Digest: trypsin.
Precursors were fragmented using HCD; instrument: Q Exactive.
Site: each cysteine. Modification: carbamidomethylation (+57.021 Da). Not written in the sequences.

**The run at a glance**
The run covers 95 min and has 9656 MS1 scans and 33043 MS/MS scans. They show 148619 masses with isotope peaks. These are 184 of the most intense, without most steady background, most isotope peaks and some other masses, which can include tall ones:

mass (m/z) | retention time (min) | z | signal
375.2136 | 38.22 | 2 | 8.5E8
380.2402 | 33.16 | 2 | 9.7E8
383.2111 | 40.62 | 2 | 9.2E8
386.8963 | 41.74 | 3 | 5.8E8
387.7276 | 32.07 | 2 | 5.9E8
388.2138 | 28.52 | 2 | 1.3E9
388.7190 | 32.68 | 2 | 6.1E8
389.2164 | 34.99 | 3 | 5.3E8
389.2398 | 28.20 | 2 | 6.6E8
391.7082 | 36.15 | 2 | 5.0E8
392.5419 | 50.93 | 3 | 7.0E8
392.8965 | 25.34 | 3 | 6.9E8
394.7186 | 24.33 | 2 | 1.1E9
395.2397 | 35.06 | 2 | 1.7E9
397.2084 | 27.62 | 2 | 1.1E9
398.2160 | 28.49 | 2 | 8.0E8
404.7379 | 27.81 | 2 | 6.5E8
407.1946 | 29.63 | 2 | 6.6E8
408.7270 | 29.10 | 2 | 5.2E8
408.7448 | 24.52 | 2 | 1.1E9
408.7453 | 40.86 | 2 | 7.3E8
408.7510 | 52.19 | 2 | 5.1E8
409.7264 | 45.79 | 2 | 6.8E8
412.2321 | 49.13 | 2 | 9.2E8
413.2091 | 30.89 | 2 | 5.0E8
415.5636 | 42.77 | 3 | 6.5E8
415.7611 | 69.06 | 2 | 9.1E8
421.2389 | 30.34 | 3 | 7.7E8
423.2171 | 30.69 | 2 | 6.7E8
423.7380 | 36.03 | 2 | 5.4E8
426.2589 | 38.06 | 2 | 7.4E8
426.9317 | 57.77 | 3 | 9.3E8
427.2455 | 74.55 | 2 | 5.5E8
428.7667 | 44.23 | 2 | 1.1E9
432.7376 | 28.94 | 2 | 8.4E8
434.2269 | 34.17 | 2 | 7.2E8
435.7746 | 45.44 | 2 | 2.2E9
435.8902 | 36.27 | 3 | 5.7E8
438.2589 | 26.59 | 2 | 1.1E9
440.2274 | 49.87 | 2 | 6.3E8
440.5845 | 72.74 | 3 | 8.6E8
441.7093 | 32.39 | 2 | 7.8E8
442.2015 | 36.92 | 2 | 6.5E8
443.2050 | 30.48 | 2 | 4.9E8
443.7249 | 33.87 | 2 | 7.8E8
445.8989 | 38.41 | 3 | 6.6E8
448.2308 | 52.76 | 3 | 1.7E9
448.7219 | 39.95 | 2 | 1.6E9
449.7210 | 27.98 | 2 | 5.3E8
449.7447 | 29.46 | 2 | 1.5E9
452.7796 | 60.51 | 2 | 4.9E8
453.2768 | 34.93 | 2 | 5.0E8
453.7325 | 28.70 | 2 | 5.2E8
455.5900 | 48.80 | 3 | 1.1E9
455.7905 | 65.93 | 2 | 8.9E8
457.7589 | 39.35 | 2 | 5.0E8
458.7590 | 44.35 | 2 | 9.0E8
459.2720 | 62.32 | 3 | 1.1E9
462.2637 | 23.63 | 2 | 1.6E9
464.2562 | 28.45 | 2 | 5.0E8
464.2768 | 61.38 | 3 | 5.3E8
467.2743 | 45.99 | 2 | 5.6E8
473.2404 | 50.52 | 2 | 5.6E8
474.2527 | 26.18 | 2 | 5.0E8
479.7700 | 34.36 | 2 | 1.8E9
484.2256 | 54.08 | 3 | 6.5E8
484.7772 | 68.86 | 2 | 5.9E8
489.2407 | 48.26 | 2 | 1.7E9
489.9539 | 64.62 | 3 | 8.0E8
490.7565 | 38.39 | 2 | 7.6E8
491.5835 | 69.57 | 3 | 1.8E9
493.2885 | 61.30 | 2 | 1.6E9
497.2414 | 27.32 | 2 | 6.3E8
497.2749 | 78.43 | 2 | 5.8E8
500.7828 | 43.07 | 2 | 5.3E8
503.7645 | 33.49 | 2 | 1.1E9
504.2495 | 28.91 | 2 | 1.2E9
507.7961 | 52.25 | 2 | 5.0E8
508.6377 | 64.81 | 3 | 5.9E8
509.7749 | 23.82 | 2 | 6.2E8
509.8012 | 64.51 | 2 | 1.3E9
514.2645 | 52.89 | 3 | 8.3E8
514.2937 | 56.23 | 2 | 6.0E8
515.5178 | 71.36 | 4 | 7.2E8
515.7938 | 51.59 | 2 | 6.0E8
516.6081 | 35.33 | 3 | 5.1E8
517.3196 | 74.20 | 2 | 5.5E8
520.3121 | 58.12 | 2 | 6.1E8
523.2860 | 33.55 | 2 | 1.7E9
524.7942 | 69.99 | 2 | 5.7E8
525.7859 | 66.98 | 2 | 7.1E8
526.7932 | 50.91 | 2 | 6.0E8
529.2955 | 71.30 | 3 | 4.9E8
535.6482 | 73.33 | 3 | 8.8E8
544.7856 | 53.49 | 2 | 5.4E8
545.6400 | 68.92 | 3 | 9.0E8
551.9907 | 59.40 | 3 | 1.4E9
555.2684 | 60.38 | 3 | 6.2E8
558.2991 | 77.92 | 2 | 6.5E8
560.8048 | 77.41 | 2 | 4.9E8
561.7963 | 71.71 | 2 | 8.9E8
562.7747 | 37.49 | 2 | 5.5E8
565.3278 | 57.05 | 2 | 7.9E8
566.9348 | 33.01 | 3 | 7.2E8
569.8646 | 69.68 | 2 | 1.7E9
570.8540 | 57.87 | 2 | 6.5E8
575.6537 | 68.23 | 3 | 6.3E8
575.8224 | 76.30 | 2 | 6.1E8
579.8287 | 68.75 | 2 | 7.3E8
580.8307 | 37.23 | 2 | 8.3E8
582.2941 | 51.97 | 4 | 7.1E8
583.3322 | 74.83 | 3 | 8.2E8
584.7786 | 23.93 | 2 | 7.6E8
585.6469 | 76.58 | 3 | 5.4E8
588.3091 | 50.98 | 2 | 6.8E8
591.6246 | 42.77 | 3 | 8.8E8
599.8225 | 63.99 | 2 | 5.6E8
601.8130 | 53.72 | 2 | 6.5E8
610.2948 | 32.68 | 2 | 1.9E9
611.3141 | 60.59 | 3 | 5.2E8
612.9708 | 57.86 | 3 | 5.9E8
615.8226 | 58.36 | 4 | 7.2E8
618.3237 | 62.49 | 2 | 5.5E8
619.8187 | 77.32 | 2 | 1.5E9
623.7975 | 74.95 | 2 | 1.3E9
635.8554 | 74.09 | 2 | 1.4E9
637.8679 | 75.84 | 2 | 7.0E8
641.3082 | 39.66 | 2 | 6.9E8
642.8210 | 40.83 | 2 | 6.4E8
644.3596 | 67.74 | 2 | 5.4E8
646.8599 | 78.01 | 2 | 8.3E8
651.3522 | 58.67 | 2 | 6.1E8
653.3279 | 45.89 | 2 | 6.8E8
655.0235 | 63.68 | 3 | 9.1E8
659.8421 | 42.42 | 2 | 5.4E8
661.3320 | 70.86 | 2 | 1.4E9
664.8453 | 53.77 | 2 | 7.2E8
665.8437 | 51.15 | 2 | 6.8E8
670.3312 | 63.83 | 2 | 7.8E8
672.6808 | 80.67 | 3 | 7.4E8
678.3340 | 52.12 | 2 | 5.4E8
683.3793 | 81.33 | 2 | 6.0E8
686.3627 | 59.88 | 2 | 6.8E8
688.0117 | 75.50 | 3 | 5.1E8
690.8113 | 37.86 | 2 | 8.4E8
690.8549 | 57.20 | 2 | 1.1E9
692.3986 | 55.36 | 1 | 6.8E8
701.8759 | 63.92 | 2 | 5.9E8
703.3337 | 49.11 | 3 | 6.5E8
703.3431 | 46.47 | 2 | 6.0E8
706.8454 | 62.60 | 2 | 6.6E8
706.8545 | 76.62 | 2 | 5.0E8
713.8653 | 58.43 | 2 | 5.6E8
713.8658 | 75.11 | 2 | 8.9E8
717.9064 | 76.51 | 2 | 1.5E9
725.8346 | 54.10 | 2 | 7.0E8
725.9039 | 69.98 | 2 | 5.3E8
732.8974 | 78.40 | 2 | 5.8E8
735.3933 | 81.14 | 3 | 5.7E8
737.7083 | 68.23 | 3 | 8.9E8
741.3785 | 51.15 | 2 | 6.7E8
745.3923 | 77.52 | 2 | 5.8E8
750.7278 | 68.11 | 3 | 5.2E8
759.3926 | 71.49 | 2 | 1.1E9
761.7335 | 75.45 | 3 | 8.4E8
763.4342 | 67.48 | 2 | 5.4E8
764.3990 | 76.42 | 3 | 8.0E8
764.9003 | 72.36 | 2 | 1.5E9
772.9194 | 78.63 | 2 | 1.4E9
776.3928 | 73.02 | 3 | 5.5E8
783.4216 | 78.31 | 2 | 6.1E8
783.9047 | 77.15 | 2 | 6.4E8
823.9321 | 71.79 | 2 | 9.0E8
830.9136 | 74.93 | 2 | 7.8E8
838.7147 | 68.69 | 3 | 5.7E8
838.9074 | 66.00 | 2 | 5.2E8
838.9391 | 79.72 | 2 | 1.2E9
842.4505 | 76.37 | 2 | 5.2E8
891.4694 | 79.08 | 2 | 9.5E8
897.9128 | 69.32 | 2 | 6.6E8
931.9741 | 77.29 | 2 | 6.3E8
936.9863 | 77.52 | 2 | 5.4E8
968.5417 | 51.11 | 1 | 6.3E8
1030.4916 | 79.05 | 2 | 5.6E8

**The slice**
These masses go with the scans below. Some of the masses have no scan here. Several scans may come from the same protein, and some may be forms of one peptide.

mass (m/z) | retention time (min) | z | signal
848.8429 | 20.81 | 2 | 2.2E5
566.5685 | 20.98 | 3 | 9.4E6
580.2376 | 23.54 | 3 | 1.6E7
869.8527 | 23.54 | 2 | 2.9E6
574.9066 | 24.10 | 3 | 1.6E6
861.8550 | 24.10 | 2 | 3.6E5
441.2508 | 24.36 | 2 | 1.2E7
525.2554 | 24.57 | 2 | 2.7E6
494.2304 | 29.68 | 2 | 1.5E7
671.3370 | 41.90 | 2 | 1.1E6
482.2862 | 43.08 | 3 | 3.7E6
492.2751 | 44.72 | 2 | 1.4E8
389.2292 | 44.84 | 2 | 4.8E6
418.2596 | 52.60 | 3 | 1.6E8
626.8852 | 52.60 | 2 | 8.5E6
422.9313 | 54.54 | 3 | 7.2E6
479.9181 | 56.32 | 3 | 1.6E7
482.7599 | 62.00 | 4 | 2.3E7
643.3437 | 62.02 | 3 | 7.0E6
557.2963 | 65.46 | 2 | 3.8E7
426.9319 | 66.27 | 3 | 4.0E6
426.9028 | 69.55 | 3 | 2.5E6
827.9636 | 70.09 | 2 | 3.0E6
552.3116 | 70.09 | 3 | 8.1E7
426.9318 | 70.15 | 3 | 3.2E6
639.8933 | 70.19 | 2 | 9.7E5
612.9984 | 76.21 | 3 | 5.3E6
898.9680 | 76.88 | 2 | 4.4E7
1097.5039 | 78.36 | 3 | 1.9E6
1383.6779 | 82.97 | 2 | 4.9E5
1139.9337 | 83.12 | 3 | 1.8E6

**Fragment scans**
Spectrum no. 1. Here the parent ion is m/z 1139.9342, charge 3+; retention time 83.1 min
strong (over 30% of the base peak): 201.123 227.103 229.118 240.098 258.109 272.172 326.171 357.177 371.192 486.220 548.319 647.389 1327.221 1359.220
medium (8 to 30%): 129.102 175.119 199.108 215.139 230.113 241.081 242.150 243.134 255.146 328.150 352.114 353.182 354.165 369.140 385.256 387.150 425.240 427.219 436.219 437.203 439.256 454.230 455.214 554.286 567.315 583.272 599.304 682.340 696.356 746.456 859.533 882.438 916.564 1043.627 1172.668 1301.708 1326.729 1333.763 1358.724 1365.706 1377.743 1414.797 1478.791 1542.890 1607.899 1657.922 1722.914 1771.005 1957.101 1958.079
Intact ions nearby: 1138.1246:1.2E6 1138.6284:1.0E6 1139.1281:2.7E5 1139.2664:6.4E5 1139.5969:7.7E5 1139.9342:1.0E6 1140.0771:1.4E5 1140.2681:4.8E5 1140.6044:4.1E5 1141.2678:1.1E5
Annotation:
175.119 → y1+
272.172 → y2+
385.256 → y3+
548.319 → y4+
647.389 → y5+
746.456 → y6+
859.533 → y7+
1365.706 → y11+
1478.791 → y12+
1358.724 → y22++
229.118 → b2+
357.177 → b3+
486.220 → b4+
599.304 → b5+
255.146 → y2-NH3+
1043.627 → y9-CH4SO+
1172.668 → y10-CH4SO+
1301.708 → y11-CH4SO+
1414.797 → y12-CH4SO+
1542.890 → y13-CH4SO+
1657.922 → y14-CH4SO+
1771.005 → y15-CH4SO+
682.340 → b6-H2O+
201.123 → a2+
326.171 → internal-PEV
328.150 → internal-TPE
353.182 → internal-QEL-H2O
369.140 → internal-EQE-H2O
371.192 → internal-QEL
387.150 → internal-EQE
427.219 → internal-TPEV
439.256 → internal-PEVL
567.315 → internal-PEVLQ
696.356 → internal-PEVLQE
1359.220 → y22++ M+1
Candidates:
  VEQELTPEVLQEWLDKLEETM(+15.99)LVVYLPR with an M+2 precursor | secure

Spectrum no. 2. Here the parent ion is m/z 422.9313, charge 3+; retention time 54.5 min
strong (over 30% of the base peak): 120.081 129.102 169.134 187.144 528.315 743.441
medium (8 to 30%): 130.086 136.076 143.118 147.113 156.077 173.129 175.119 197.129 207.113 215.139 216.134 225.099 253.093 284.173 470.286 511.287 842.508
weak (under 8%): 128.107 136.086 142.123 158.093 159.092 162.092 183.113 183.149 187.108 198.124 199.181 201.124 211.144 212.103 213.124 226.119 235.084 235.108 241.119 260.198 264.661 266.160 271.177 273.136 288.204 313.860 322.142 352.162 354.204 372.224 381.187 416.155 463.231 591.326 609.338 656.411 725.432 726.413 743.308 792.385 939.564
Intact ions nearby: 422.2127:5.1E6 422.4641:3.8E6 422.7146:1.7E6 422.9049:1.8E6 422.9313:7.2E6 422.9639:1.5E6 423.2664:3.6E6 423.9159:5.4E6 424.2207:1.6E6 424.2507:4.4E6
Annotation:
175.119 → y1+
288.204 → y2+
216.134 → y3++
528.315 → y4+
264.661 → y4++
656.411 → y5+
743.441 → y6+
372.224 → y6++
842.508 → y7+
939.564 → y8+
470.286 → y8++
313.860 → y8+++
215.139 → b2+
158.093 → y1-NH3+
271.177 → y2-NH3+
511.287 → y4-NH3+
725.432 → y6-H2O+
726.413 → y6-NH3+
197.129 → b2-H2O+
187.144 → a2+
183.149 → internal-LP-CO
187.108 → internal-VS
211.144 → internal-LP
213.124 → internal-PE(+14.02)-CO
241.119 → internal-PE(+14.02)
354.204 → internal-PE(+14.02)I
Candidates:
  TLLPVSKPE(+14.02)IR | probable

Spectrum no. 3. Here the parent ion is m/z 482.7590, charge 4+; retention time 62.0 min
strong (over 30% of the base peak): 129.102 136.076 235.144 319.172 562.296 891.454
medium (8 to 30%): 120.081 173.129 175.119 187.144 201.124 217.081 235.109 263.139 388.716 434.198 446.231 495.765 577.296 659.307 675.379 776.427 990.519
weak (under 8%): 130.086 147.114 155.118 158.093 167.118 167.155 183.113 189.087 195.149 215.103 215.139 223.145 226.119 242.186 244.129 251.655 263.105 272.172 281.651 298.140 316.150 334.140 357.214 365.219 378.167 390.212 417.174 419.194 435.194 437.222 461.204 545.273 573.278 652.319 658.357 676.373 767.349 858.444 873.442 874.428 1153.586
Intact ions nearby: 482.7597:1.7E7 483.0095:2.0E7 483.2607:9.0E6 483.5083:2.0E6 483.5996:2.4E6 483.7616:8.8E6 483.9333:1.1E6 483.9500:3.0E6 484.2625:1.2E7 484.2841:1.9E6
Annotation:
175.119 → y1+
319.172 → y3+
434.198 → y4+
562.296 → y5+
281.651 → y5++
675.379 → y6+
776.427 → y7+
388.716 → y7++
891.454 → y8+
446.231 → y8++
990.519 → y9+
495.765 → y9++
1153.586 → y10+
577.296 → y10++
242.186 → b2+
357.214 → b3+
676.373 → b6+
158.093 → y1-NH3+
417.174 → y4-NH3+
545.273 → y5-NH3+
873.442 → y8-H2O+
874.428 → y8-NH3+
437.222 → y8-H2O++
244.129 → b4-NH3++
658.357 → b6-H2O+
173.129 → internal-TV-CO
183.113 → internal-TV-H2O
187.144 → internal-TI-CO
189.087 → internal-DT-CO
201.124 → internal-TV
215.103 → internal-VD
215.139 → internal-TI
217.081 → internal-DT
235.109 → internal-DF-CO
235.144 → internal-VY-CO
263.105 → internal-DF
263.139 → internal-VY
298.140 → internal-VDT-H2O
316.150 → internal-VDT
334.140 → internal-DFA
378.167 → internal-YVD
120.081 → imm(F)
136.076 → imm(Y)
Candidates:
  IKDFATVYVDTIKDSGR | secure

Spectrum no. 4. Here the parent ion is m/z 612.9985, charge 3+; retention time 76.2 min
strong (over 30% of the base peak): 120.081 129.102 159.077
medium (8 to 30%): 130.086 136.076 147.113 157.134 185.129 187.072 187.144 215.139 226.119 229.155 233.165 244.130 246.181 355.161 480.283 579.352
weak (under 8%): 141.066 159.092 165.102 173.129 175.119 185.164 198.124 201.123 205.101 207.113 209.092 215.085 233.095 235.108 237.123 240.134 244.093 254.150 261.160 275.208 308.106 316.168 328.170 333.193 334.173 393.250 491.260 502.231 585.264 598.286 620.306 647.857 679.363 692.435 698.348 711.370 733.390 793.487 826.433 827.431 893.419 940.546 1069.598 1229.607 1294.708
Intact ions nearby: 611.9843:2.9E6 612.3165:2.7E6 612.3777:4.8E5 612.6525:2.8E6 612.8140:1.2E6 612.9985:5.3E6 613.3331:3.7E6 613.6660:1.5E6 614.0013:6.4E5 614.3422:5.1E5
Annotation:
147.113 → y1+
246.181 → y2+
393.250 → y3+
480.283 → y4+
579.352 → y5+
692.435 → y6+
793.487 → y7+
940.546 → y8+
1069.598 → y9+
1294.708 → y11+
647.857 → y11++
187.072 → b2+
129.102 → y1-H2O+
130.086 → y1-NH3+
229.155 → y2-NH3+
159.077 → a2+
157.134 → internal-AI-CO
185.129 → internal-AI
187.144 → internal-TI-CO
198.124 → internal-PQ-CO
207.113 → internal-SF-CO
215.139 → internal-TI
226.119 → internal-PQ
235.108 → internal-SF
244.130 → internal-DK
355.161 → internal-PQE
502.231 → internal-PQEF
120.081 → imm(F)
Candidates:
  DAIDKPQEFTIVSFVK | secure

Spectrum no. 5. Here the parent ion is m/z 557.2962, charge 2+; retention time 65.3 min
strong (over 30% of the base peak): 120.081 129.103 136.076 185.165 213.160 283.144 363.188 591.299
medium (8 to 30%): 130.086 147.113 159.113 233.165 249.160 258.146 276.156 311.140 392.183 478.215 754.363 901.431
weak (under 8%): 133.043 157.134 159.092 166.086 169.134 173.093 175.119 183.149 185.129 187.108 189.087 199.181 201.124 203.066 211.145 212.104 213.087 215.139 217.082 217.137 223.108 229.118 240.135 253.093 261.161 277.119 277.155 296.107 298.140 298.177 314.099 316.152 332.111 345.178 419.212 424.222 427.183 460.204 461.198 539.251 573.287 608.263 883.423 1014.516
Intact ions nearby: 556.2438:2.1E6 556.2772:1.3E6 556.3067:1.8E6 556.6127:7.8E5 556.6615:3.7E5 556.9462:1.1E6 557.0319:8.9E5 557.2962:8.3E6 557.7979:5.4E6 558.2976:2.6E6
Annotation:
147.113 → y1+
276.156 → y2+
363.188 → y3+
478.215 → y4+
591.299 → y5+
754.363 → y6+
901.431 → y7+
1014.516 → y8+
213.160 → b2+
129.103 → y1-H2O+
130.086 → y1-NH3+
258.146 → y2-H2O+
345.178 → y3-H2O+
460.204 → y4-H2O+
573.287 → y5-H2O+
883.423 → y7-H2O+
185.165 → a2+
189.087 → internal-SE-CO
201.124 → internal-LD-CO
203.066 → internal-DS
217.082 → internal-SE
229.118 → internal-LD
233.165 → internal-LF-CO
249.160 → internal-YL-CO
261.161 → internal-LF
277.155 → internal-YL
283.144 → internal-FY-CO
298.140 → internal-LDS-H2O
311.140 → internal-FY
314.099 → internal-DSE-H2O
316.152 → internal-LDS
332.111 → internal-DSE
392.183 → internal-YLD
424.222 → internal-LFY
539.251 → internal-FYLD
120.081 → imm(F)
136.076 → imm(Y)
Candidates:
  VLFYLDSEK | secure

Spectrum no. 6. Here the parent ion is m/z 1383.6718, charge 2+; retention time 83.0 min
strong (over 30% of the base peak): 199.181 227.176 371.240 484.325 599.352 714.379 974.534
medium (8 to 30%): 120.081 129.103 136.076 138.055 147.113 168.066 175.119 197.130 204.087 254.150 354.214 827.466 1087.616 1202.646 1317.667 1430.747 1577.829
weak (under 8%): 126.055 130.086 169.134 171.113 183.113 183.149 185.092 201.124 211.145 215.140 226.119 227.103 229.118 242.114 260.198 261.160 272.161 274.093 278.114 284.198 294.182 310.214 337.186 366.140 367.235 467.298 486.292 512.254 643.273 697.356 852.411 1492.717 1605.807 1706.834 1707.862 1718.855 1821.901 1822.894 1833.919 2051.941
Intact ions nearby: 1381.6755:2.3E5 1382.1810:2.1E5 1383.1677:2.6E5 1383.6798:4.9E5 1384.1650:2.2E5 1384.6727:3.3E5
Annotation:
175.119 → y1+
371.240 → y3+
484.325 → y4+
599.352 → y5+
714.379 → y6+
827.466 → y7+
974.534 → y8+
1087.616 → y9+
1202.646 → y10+
1317.667 → y11+
1430.747 → y12+
1577.829 → y13+
1821.901 → y15+
227.176 → b2+
354.214 → y3-NH3+
467.298 → y4-NH3+
697.356 → y6-NH3+
199.181 → a2+
169.134 → internal-PV-CO
171.113 → internal-LG
183.149 → internal-LP-CO
197.130 → internal-PV
201.124 → internal-LD-CO
211.145 → internal-LP
229.118 → internal-LD
254.150 → internal-LGT-H2O
261.160 → internal-FL
272.161 → internal-LGT
284.198 → internal-LLG
310.214 → internal-LPV
120.081 → imm(F)
1822.894 → y15+ M+1
Candidates:
  LLLGTTDDDDEFLDDIFLDDLPVR with an M+1 precursor | secure

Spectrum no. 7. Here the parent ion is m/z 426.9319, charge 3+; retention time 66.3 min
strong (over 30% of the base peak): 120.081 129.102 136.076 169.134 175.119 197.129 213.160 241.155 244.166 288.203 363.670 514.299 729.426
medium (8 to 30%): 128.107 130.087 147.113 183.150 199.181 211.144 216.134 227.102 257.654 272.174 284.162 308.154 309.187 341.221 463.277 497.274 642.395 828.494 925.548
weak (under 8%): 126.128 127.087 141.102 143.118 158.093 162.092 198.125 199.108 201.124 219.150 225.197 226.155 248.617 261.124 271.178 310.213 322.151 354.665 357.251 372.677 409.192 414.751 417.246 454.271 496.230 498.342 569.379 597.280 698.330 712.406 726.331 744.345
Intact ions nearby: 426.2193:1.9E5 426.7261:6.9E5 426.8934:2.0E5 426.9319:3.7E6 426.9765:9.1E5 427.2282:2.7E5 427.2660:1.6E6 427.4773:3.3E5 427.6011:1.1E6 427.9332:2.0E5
Annotation:
175.119 → y1+
288.203 → y2+
417.246 → y3+
514.299 → y4+
257.654 → y4++
642.395 → y5+
729.426 → y6+
828.494 → y7+
414.751 → y7++
925.548 → y8+
463.277 → y8++
309.187 → y8+++
241.155 → b2+
158.093 → y1-NH3+
271.178 → y2-NH3+
497.274 → y4-NH3+
712.406 → y6-NH3+
454.271 → y8-H2O++
213.160 → a2+
169.134 → internal-PV-CO
183.150 → internal-LP-CO
197.129 → internal-PV
198.125 → internal-SK-H2O
199.108 → internal-PE-CO
211.144 → internal-LP
216.134 → internal-SK
226.155 → internal-KP
227.102 → internal-PE
284.162 → internal-PVS
310.213 → internal-LPV
Candidates:
  (+26.02)-TLLPVSKPEIR | probable

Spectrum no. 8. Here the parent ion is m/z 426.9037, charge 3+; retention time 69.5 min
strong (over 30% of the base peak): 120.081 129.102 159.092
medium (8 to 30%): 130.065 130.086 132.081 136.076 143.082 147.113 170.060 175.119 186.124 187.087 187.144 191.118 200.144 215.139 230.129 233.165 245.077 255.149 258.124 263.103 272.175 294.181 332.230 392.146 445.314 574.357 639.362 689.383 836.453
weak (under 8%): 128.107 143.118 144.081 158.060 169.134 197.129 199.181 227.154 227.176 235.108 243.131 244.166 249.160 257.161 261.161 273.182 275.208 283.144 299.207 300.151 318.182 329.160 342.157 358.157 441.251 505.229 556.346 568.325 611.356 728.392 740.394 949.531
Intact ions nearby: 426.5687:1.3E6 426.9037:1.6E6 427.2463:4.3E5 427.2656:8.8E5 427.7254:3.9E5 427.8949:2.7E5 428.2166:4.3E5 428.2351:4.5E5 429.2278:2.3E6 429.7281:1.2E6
Annotation:
147.113 → y1+
275.208 → y2+
332.230 → y3+
445.314 → y4+
574.357 → y5+
689.383 → y6+
836.453 → y7+
949.531 → y8+
143.082 → b2+
329.160 → b3+
129.102 → y1-H2O+
130.086 → y1-NH3+
556.346 → y5-H2O+
299.207 → internal-LGK
392.146 → internal-FDE
505.229 → internal-LFDE
120.081 → imm(F)
159.092 → imm(W)
Candidates:
  AAWLFDELGKK with an M+1 precursor | probable

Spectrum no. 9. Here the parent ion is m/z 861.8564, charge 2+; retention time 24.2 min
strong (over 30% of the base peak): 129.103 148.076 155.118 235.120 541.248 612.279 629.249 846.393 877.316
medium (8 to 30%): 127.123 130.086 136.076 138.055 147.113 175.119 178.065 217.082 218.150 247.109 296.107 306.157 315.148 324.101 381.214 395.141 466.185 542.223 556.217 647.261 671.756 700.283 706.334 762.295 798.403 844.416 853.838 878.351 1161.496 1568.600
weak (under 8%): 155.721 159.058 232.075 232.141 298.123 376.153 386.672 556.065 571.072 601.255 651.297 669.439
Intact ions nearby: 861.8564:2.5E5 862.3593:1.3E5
Annotation:
147.113 → y1+
218.150 → y2+
381.214 → y3+
541.248 → y4+
612.279 → y5+
846.393 → y7+
1568.600 → y13+
155.118 → b1+
315.148 → b2+
647.261 → b5+
762.295 → b6+
877.316 → b7+
556.217 → b9++
671.756 → b11++
129.103 → y1-H2O+
130.086 → y1-NH3+
298.123 → b2-NH3+
629.249 → b5-H2O+
127.123 → a1+
217.082 → internal-TD
232.075 → internal-CA
235.120 → internal-PH
296.107 → internal-CY-CO
306.157 → internal-PHA
324.101 → internal-CY
395.141 → internal-ACY
466.185 → internal-PHAC
700.283 → internal-PHACYA
136.076 → imm(Y)
Candidates:
  (+26.02)-KCCATDDPHACYAK | probable

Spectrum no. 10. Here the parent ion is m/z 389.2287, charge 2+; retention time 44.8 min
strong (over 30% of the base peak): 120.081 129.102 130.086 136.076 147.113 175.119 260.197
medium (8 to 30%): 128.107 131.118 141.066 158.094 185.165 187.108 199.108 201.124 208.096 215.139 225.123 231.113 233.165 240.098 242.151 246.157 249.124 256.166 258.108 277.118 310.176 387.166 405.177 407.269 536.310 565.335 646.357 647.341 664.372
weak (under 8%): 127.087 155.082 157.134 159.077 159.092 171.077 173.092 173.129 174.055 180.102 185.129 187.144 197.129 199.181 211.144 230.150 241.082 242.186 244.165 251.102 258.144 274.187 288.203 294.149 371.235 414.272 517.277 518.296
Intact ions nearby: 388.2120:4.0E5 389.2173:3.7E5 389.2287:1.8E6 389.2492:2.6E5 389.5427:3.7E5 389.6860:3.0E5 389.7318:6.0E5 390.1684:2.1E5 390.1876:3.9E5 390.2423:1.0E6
Annotation:
147.113 → y1+
260.197 → y2+
407.269 → y3+
536.310 → y4+
664.372 → y6+
185.129 → b2+
242.151 → b3+
129.102 → y1-H2O+
130.086 → y1-NH3+
242.186 → y2-H2O+
518.296 → y4-H2O+
646.357 → y6-H2O+
647.341 → y6-NH3+
157.134 → a2+
240.098 → internal-AGE-H2O
258.108 → internal-AGE
405.177 → internal-AGEF
120.081 → imm(F)
Candidates:
  LAGEFLK | secure

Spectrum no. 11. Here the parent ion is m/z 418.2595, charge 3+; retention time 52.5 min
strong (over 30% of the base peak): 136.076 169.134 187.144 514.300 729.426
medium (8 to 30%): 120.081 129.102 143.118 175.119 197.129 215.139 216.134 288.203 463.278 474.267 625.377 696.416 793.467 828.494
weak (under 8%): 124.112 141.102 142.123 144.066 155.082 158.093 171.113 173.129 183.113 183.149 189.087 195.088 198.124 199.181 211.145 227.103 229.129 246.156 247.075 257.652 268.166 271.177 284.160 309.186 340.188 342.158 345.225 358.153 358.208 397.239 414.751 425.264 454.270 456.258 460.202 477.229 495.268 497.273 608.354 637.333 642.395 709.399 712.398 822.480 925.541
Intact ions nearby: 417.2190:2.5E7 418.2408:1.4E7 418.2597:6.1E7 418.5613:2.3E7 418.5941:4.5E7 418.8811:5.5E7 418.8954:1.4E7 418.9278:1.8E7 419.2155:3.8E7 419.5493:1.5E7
Relative to scan 2, the neutral mass is about 14.02 Da lighter. Shared peaks include that scan's b2+, y1+ and y2+. Shifted by that mass, divided by the ion's charge: that scan's y4+ to 514.300, y4++ to 257.652, y5+ to 642.395, y6+ to 729.426, y7+ to 828.494.
Annotation:
175.119 → y1+
288.203 → y2+
514.300 → y4+
257.652 → y4++
642.395 → y5+
729.426 → y6+
828.494 → y7+
414.751 → y7++
925.541 → y8+
463.278 → y8++
309.186 → y8+++
215.139 → b2+
158.093 → y1-NH3+
271.177 → y2-NH3+
497.273 → y4-NH3+
712.398 → y6-NH3+
454.270 → y8-H2O++
197.129 → b2-H2O+
187.144 → a2+
183.149 → internal-LP-CO
198.124 → internal-SK-H2O
211.145 → internal-LP
216.134 → internal-SK
227.103 → internal-PE
284.160 → internal-PVS
340.188 → internal-PEI
Candidates:
  TLLPVSKPEIR | secure

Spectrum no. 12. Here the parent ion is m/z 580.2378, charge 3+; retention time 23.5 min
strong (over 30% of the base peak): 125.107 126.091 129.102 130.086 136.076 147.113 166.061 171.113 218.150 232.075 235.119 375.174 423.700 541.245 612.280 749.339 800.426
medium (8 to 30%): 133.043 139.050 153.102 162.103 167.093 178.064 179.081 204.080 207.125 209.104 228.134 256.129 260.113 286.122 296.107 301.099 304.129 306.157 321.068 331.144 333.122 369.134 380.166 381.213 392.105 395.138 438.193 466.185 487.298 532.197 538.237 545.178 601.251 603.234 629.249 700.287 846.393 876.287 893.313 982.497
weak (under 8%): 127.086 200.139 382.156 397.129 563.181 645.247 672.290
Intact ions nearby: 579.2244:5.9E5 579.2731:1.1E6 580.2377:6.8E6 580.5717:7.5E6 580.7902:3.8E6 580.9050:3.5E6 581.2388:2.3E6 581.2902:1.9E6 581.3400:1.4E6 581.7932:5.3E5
Compared with scan 9, this peptide measures about 15.99 Da heavier. Shared peaks include scan 9's y1+, y2+, y3+, y4+, y5+ and y7+. Moved by the same mass: that scan's b1+ to 171.113, b2+ to 331.144, b7+ to 893.313.
Annotation:
147.113 → y1+
218.150 → y2+
381.213 → y3+
541.245 → y4+
612.280 → y5+
749.339 → y6+
375.174 → y6++
846.393 → y7+
423.700 → y7++
171.113 → b1+
331.144 → b2+
893.313 → b7+
129.102 → y1-H2O+
130.086 → y1-NH3+
200.139 → y2-H2O+
645.247 → b5-H2O+
876.287 → b7-NH3+
306.157 → internal-PHA
333.122 → internal-CAT
369.134 → internal-HAC
392.105 → internal-CCA
395.138 → internal-ACY
466.185 → internal-PHAC
532.197 → internal-HACY
629.249 → internal-PHACY
700.287 → internal-PHACYA
133.043 → imm(C(cam))
136.076 → imm(Y)
Candidates:
  (+42.01)-KCCATDDPHACYAK | probable

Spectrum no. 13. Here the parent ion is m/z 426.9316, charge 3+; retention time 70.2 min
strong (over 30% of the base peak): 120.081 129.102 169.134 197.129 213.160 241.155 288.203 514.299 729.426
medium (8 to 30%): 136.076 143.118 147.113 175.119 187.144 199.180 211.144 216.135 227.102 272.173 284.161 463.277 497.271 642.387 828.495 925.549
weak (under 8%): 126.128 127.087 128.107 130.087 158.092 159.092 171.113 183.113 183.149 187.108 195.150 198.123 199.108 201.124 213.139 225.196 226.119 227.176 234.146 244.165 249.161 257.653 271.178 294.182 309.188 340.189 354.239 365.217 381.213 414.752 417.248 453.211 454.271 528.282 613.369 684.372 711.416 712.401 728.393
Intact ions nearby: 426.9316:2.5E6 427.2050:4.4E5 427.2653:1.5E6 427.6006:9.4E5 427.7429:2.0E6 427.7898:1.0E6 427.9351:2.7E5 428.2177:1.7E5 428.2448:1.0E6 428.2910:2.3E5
Same precursor as scan 7, but 4 min later. Recurring here: scan 7's y4+, y4++, y6+, y7+, y7++, y8+, y8++ and y8+++.
Annotation:
175.119 → y1+
288.203 → y2+
417.248 → y3+
514.299 → y4+
257.653 → y4++
729.426 → y6+
365.217 → y6++
828.495 → y7+
414.752 → y7++
925.549 → y8+
463.277 → y8++
309.188 → y8+++
241.155 → b2+
354.239 → b3+
158.092 → y1-NH3+
271.178 → y2-NH3+
497.271 → y4-NH3+
711.416 → y6-H2O+
712.401 → y6-NH3+
454.271 → y8-H2O++
213.160 → a2+
169.134 → internal-PV-CO
183.149 → internal-LP-CO
187.108 → internal-VS
197.129 → internal-PV
198.123 → internal-SK-H2O
199.108 → internal-PE-CO
199.180 → internal-LL-CO
211.144 → internal-LP
216.135 → internal-SK
227.102 → internal-PE
227.176 → internal-LL
284.161 → internal-PVS
340.189 → internal-PEI
Candidates:
  (+26.02)-TLLPVSKPEIR | probable

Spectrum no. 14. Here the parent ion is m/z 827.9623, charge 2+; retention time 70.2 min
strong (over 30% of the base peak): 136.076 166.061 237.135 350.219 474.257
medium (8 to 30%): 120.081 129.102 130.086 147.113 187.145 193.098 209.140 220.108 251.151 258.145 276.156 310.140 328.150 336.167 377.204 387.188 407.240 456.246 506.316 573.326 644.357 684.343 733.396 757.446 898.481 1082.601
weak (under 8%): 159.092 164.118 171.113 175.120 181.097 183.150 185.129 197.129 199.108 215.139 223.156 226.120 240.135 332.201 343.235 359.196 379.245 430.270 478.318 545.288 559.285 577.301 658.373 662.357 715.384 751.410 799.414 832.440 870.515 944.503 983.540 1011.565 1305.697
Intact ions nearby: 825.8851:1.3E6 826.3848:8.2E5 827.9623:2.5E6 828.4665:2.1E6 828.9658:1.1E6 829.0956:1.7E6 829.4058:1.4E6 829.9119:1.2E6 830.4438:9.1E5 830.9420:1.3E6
Annotation:
147.113 → y1+
276.156 → y2+
377.204 → y3+
474.257 → y4+
573.326 → y5+
644.357 → y6+
757.446 → y7+
1305.697 → y13+
237.135 → b2+
350.219 → b3+
407.240 → b4+
751.410 → b8+
898.481 → b9+
1011.565 → b10+
1082.601 → b11+
129.102 → y1-H2O+
130.086 → y1-NH3+
258.145 → y2-H2O+
359.196 → y3-H2O+
456.246 → y4-H2O+
662.357 → b7-H2O+
733.396 → b8-H2O+
209.140 → a2+
379.245 → a4+
171.113 → internal-LG
181.097 → internal-PT-H2O
185.129 → internal-LA
197.129 → internal-VP
199.108 → internal-PT
223.156 → internal-HL-CO
251.151 → internal-HL
310.140 → internal-PTE-H2O
328.150 → internal-PTE
120.081 → imm(F)
Candidates:
  VHLGVSSAFLAVPTEK | secure

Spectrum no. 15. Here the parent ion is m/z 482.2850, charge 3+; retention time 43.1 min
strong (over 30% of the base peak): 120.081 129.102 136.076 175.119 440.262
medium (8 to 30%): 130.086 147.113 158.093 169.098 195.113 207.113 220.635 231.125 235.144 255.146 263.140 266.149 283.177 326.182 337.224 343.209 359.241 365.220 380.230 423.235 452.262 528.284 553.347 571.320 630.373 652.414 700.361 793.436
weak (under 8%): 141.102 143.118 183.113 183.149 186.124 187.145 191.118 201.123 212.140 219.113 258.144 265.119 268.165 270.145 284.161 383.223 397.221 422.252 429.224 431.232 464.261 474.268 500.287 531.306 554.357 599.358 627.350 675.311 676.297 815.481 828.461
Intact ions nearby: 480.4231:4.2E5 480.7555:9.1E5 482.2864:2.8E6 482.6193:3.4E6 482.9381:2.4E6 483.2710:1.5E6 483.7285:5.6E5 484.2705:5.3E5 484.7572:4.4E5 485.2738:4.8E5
Annotation:
175.119 → y1+
343.209 → y3+
440.262 → y4+
220.635 → y4++
553.347 → y5+
652.414 → y6+
815.481 → y7+
531.306 → b5+
630.373 → b6+
793.436 → b7+
397.221 → b7++
158.093 → y1-NH3+
326.182 → y3-NH3+
422.252 → y4-H2O+
423.235 → y4-NH3+
627.350 → b12-NH3++
141.102 → internal-PA-CO
169.098 → internal-PA
195.113 → internal-PP
235.144 → internal-VY-CO
263.140 → internal-VY
266.149 → internal-PPA
268.165 → internal-PAV
365.220 → internal-PPAV
431.232 → internal-PAVY
528.284 → internal-PPAVY
136.076 → imm(Y)
Candidates:
  KHPPAVYVLPPAR | secure

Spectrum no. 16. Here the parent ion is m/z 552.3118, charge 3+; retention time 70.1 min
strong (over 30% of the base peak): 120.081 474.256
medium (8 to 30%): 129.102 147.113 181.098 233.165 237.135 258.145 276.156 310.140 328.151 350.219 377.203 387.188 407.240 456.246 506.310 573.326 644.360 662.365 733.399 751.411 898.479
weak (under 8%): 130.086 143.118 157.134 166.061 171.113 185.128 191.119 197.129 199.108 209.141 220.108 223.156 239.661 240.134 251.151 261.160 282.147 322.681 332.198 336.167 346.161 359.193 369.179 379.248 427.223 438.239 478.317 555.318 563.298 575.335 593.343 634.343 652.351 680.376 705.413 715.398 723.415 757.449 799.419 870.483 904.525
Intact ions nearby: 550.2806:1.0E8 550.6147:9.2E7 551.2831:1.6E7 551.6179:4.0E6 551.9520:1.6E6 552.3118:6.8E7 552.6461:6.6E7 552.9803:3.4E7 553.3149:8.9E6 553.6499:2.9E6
The same neutral mass as scan 14, at another charge and at about the same time. The peaks in common include that scan's b9+, y1+, y2+, y3+, y4+, y5+, y6+ and y7+.
Annotation:
147.113 → y1+
276.156 → y2+
377.203 → y3+
474.256 → y4+
573.326 → y5+
644.360 → y6+
322.681 → y6++
757.449 → y7+
237.135 → b2+
350.219 → b3+
407.240 → b4+
506.310 → b5+
593.343 → b6+
680.376 → b7+
751.411 → b8+
898.479 → b9+
129.102 → y1-H2O+
130.086 → y1-NH3+
258.145 → y2-H2O+
359.193 → y3-H2O+
456.246 → y4-H2O+
555.318 → y5-H2O+
575.335 → b6-H2O+
662.365 → b7-H2O+
733.399 → b8-H2O+
209.141 → a2+
379.248 → a4+
478.317 → a5+
723.415 → a8+
870.483 → a9+
143.118 → internal-LG-CO
157.134 → internal-LA-CO
171.113 → internal-LG
181.098 → internal-PT-H2O
185.128 → internal-LA
197.129 → internal-VP
199.108 → internal-PT
223.156 → internal-HL-CO
233.165 → internal-FL-CO
251.151 → internal-HL
261.160 → internal-FL
310.140 → internal-PTE-H2O
328.151 → internal-PTE
332.198 → internal-AFL
120.081 → imm(F)
Candidates:
  VHLGVSSAFLAVPTEK | secure

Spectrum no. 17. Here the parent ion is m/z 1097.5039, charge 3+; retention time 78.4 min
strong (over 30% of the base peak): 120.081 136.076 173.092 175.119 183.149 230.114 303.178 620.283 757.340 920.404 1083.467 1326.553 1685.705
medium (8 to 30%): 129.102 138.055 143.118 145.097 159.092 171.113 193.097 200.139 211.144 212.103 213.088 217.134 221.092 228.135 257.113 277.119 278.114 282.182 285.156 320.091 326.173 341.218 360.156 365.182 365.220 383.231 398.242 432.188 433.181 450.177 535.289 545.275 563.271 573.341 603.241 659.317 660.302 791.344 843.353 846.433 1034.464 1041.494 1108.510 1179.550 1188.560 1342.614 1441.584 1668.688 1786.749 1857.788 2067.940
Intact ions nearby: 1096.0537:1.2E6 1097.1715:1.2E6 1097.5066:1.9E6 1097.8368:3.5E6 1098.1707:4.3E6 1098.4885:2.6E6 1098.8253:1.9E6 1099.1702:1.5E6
Annotation:
175.119 → y1+
450.177 → y3+
620.283 → y5+
757.340 → y6+
920.404 → y7+
1083.467 → y8+
1326.553 → y10+
1441.584 → y11+
1685.705 → y13+
843.353 → y13++
1786.749 → y14+
1857.788 → y15+
2067.940 → y17+
1034.464 → y17++
173.092 → b2+
230.114 → b3+
1668.688 → y13-NH3+
212.103 → b3-H2O+
432.188 → b5-H2O+
545.275 → b6-H2O+
659.317 → b7-H2O+
660.302 → b7-NH3+
145.097 → a2+
143.118 → internal-GI-CO
171.113 → internal-GI
183.149 → internal-PL-CO
193.097 → internal-GY-CO
200.139 → internal-IN-CO
211.144 → internal-PL
213.088 → internal-DP
221.092 → internal-GY
228.135 → internal-IN
278.114 → internal-GYG
282.182 → internal-PLA
285.156 → internal-GIN
320.091 → internal-GM(+15.99)D
326.173 → internal-DPL
341.218 → internal-INI
360.156 → internal-PFD
383.231 → internal-PLAT
398.242 → internal-GINI
603.241 → internal-PFDNE
120.081 → imm(F)
136.076 → imm(Y)
Candidates:
  TAGYGINILGM(+15.99)DPLATPFDNEYYHGLCDR with an M+1 precursor | secure

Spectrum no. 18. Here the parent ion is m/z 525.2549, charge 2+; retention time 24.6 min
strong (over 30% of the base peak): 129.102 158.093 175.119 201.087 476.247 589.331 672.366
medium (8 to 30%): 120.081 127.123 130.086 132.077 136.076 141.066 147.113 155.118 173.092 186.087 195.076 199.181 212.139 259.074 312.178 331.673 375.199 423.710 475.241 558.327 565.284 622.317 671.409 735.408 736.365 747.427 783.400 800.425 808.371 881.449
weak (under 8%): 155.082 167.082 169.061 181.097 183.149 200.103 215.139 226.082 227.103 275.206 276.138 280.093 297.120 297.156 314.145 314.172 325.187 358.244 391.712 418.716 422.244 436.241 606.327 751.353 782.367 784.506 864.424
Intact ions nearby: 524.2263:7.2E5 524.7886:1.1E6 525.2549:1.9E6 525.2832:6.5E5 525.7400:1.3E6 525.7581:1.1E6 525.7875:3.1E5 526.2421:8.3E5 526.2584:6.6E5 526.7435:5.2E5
Annotation:
175.119 → y1+
375.199 → y3+
476.247 → y4+
589.331 → y5+
736.365 → y6+
864.424 → y7+
186.087 → b2+
314.145 → b3+
672.366 → y6-CH4SO+
800.425 → y7-CH4SO+
423.710 → y7-H2O++
169.061 → b2-NH3+
297.120 → b3-NH3+
158.093 → a2+
Candidates:
  NAQM(+15.99)LTAER | secure

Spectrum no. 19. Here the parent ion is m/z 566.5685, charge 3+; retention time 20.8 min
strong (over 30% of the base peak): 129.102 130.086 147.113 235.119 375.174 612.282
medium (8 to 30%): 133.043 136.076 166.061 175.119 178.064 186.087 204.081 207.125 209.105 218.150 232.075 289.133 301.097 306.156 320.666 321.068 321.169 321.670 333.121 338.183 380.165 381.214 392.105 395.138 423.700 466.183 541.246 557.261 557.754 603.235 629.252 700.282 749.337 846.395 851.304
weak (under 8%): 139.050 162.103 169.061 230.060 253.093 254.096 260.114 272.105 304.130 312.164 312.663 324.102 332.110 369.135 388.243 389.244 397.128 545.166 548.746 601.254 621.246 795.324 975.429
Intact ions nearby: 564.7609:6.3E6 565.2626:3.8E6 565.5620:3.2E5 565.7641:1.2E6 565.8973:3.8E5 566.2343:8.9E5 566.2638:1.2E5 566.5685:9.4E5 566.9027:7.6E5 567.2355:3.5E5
Annotation:
147.113 → y1+
218.150 → y2+
381.214 → y3+
541.246 → y4+
612.282 → y5+
749.337 → y6+
375.174 → y6++
846.395 → y7+
423.700 → y7++
289.133 → b2+
621.246 → b5+
851.304 → b7+
129.102 → y1-H2O+
130.086 → y1-NH3+
272.105 → b2-NH3+
603.235 → b5-H2O+
306.156 → internal-PHA
332.110 → internal-TDD
333.121 → internal-CAT
369.135 → internal-HAC
392.105 → internal-CCA
395.138 → internal-ACY
629.252 → internal-PHACY
133.043 → imm(C(cam))
136.076 → imm(Y)
Candidates:
  KCCATDDPHACYAK with an M+1 precursor | secure

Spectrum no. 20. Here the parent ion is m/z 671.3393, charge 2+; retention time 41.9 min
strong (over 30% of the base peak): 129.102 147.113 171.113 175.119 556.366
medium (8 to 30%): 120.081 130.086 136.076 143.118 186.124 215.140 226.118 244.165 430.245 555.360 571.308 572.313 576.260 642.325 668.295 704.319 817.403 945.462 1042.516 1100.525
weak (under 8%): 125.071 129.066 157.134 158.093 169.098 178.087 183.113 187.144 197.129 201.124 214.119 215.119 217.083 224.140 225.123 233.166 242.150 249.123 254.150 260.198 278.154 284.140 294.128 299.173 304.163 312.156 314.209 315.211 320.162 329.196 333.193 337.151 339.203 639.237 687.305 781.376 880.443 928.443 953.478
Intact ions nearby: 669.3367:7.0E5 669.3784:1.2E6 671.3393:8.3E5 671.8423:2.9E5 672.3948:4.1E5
Annotation:
175.119 → y1+
304.163 → y2+
576.260 → y4+
704.319 → y5+
817.403 → y6+
945.462 → y7+
1042.516 → y8+
171.113 → b2+
158.093 → y1-NH3+
928.443 → y7-NH3+
143.118 → a2+
339.203 → internal-PQL
Candidates:
  AVEPQLQE(+14.02)EER | uncertain
  AVEPQLQEE(+14.02)ER | uncertain
  AVEPQLQEEE(+14.02)R | outside chance

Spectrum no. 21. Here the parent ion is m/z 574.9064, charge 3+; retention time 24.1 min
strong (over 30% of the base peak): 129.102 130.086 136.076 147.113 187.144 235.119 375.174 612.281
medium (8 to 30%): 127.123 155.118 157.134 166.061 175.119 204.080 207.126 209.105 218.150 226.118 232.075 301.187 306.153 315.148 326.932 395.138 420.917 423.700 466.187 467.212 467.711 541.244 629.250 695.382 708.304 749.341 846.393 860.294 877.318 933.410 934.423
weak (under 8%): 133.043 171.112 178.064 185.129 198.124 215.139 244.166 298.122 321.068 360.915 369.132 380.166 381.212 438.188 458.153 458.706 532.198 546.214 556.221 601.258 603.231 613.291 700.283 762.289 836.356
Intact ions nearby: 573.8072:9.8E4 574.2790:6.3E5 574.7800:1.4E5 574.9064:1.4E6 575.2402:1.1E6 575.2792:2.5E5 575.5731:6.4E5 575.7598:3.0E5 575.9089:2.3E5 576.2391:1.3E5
Same neutral mass as scan 9, in a different charge state and at about the same time. Recurring here: scan 9's b7+, b9++, y1+, y2+, y3+, y4+, y5+ and y7+.
Annotation:
147.113 → y1+
218.150 → y2+
381.212 → y3+
541.244 → y4+
612.281 → y5+
749.341 → y6+
375.174 → y6++
846.393 → y7+
423.700 → y7++
155.118 → b1+
315.148 → b2+
546.214 → b4+
762.289 → b6+
877.318 → b7+
556.221 → b9++
129.102 → y1-H2O+
130.086 → y1-NH3+
298.122 → b2-NH3+
458.153 → b3-NH3+
629.250 → b5-H2O+
860.294 → b7-NH3+
127.123 → a1+
204.080 → internal-CA-CO
207.126 → internal-PH-CO
209.105 → internal-HA
232.075 → internal-CA
235.119 → internal-PH
306.153 → internal-PHA
321.068 → internal-CC
369.132 → internal-HAC
395.138 → internal-ACY
466.187 → internal-PHAC
532.198 → internal-HACY
700.283 → internal-PHACYA
133.043 → imm(C(cam))
136.076 → imm(Y)
Candidates:
  (+26.02)-KCCATDDPHACYAK | probable

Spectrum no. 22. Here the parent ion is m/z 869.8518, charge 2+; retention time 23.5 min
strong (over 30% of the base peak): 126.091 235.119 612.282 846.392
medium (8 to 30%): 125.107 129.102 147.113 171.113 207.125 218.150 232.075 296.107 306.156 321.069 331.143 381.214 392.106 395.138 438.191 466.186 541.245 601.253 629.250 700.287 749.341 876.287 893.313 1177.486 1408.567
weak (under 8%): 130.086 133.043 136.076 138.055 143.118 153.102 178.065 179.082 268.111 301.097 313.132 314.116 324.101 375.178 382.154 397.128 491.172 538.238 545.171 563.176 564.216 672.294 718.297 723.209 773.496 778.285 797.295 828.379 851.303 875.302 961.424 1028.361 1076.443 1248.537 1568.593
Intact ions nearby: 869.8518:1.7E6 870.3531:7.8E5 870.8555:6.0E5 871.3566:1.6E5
The same neutral mass as scan 12, in a different charge state and at about the same time. Shared peaks include scan 12's b7+, y1+, y2+, y3+, y4+, y5+, y6+ and y7+.
Annotation:
147.113 → y1+
218.150 → y2+
381.214 → y3+
541.245 → y4+
612.282 → y5+
749.341 → y6+
846.392 → y7+
961.424 → y8+
1076.443 → y9+
1177.486 → y10+
1248.537 → y11+
1408.567 → y12+
1568.593 → y13+
171.113 → b1+
331.143 → b2+
491.172 → b3+
778.285 → b6+
893.313 → b7+
564.216 → b9++
129.102 → y1-H2O+
130.086 → y1-NH3+
313.132 → b2-H2O+
314.116 → b2-NH3+
875.302 → b7-H2O+
876.287 → b7-NH3+
143.118 → a1+
207.125 → internal-PH-CO
232.075 → internal-CA
235.119 → internal-PH
296.107 → internal-CY-CO
306.156 → internal-PHA
321.069 → internal-CC
324.101 → internal-CY
392.106 → internal-CCA
395.138 → internal-ACY
466.186 → internal-PHAC
629.250 → internal-PHACY
700.287 → internal-PHACYA
133.043 → imm(C(cam))
136.076 → imm(Y)
Candidates:
  (+42.01)-KCCATDDPHACYAK | probable

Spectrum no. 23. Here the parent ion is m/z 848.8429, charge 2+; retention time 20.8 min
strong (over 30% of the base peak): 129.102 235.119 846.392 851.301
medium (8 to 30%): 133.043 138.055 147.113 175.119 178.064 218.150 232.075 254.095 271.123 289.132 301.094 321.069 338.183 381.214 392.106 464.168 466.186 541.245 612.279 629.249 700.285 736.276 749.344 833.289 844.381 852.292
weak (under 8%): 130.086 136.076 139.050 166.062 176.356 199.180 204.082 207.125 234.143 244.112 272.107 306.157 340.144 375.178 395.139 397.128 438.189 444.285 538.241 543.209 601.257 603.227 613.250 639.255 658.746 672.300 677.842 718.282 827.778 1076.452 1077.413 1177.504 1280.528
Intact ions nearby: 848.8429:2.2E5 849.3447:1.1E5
Relative to scan 21, this peptide measures about 26.03 Da lighter. Shared peaks include scan 21's y1+, y2+, y3+, y4+, y5+, y6+ and y7+. Moved by the same mass, divided by the ion's charge: that scan's b6+ to 736.276, b7+ to 851.301, b9++ to 543.209.
Annotation:
147.113 → y1+
218.150 → y2+
381.214 → y3+
541.245 → y4+
612.279 → y5+
749.344 → y6+
846.392 → y7+
1076.452 → y9+
1177.504 → y10+
289.132 → b2+
736.276 → b6+
851.301 → b7+
543.209 → b9++
658.746 → b11++
129.102 → y1-H2O+
130.086 → y1-NH3+
271.123 → b2-H2O+
272.107 → b2-NH3+
603.227 → b5-H2O+
833.289 → b7-H2O+
204.082 → internal-CA-CO
207.125 → internal-PH-CO
232.075 → internal-CA
235.119 → internal-PH
306.157 → internal-PHA
321.069 → internal-CC
392.106 → internal-CCA
395.139 → internal-ACY
466.186 → internal-PHAC
629.249 → internal-PHACY
700.285 → internal-PHACYA
133.043 → imm(C(cam))
136.076 → imm(Y)
Candidates:
  KCCATDDPHACYAK | probable

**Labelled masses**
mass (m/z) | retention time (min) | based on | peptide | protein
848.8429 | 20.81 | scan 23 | KCCATDDPHACYAK | -
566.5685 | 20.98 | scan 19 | KCCATDDPHACYAK with an M+1 precursor | -
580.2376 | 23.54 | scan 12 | (+42.01)-KCCATDDPHACYAK | -
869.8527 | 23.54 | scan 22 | (+42.01)-KCCATDDPHACYAK | -
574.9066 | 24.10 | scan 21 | (+26.02)-KCCATDDPHACYAK | -
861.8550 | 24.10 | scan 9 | (+26.02)-KCCATDDPHACYAK | -
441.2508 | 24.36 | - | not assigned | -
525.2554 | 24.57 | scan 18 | NAQM(+15.99)LTAER | -
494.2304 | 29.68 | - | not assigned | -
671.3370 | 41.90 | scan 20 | AVEPQLQE(+14.02)EER (site uncertain) | -
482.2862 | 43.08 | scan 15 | KHPPAVYVLPPAR | -
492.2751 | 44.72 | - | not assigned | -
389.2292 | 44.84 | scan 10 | LAGEFLK | -
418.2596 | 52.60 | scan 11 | TLLPVSKPEIR | -
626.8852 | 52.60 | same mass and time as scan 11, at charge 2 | TLLPVSKPEIR | -
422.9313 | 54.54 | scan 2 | TLLPVSKPE(+14.02)IR | -
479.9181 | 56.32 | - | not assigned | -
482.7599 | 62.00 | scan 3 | IKDFATVYVDTIKDSGR | -
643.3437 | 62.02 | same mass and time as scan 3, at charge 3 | IKDFATVYVDTIKDSGR | -
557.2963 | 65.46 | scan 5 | VLFYLDSEK | -
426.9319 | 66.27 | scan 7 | (+26.02)-TLLPVSKPEIR | -
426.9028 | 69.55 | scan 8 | AAWLFDELGKK with an M+1 precursor | DUF2225 domain-containing protein (Q73KE4)
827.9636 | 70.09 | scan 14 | VHLGVSSAFLAVPTEK | -
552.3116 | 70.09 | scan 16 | VHLGVSSAFLAVPTEK | -
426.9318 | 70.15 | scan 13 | (+26.02)-TLLPVSKPEIR | -
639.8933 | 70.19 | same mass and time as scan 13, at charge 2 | (+26.02)-TLLPVSKPEIR | -
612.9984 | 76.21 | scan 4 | DAIDKPQEFTIVSFVK | -
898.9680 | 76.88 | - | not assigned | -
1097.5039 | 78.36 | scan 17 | TAGYGINILGM(+15.99)DPLATPFDNEYYHGLCDR with an M+1 precursor | -
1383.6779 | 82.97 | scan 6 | LLLGTTDDDDEFLDDIFLDDLPVR with an M+1 precursor | -
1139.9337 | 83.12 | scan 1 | VEQELTPEVLQEWLDKLEETM(+15.99)LVVYLPR with an M+2 precursor | -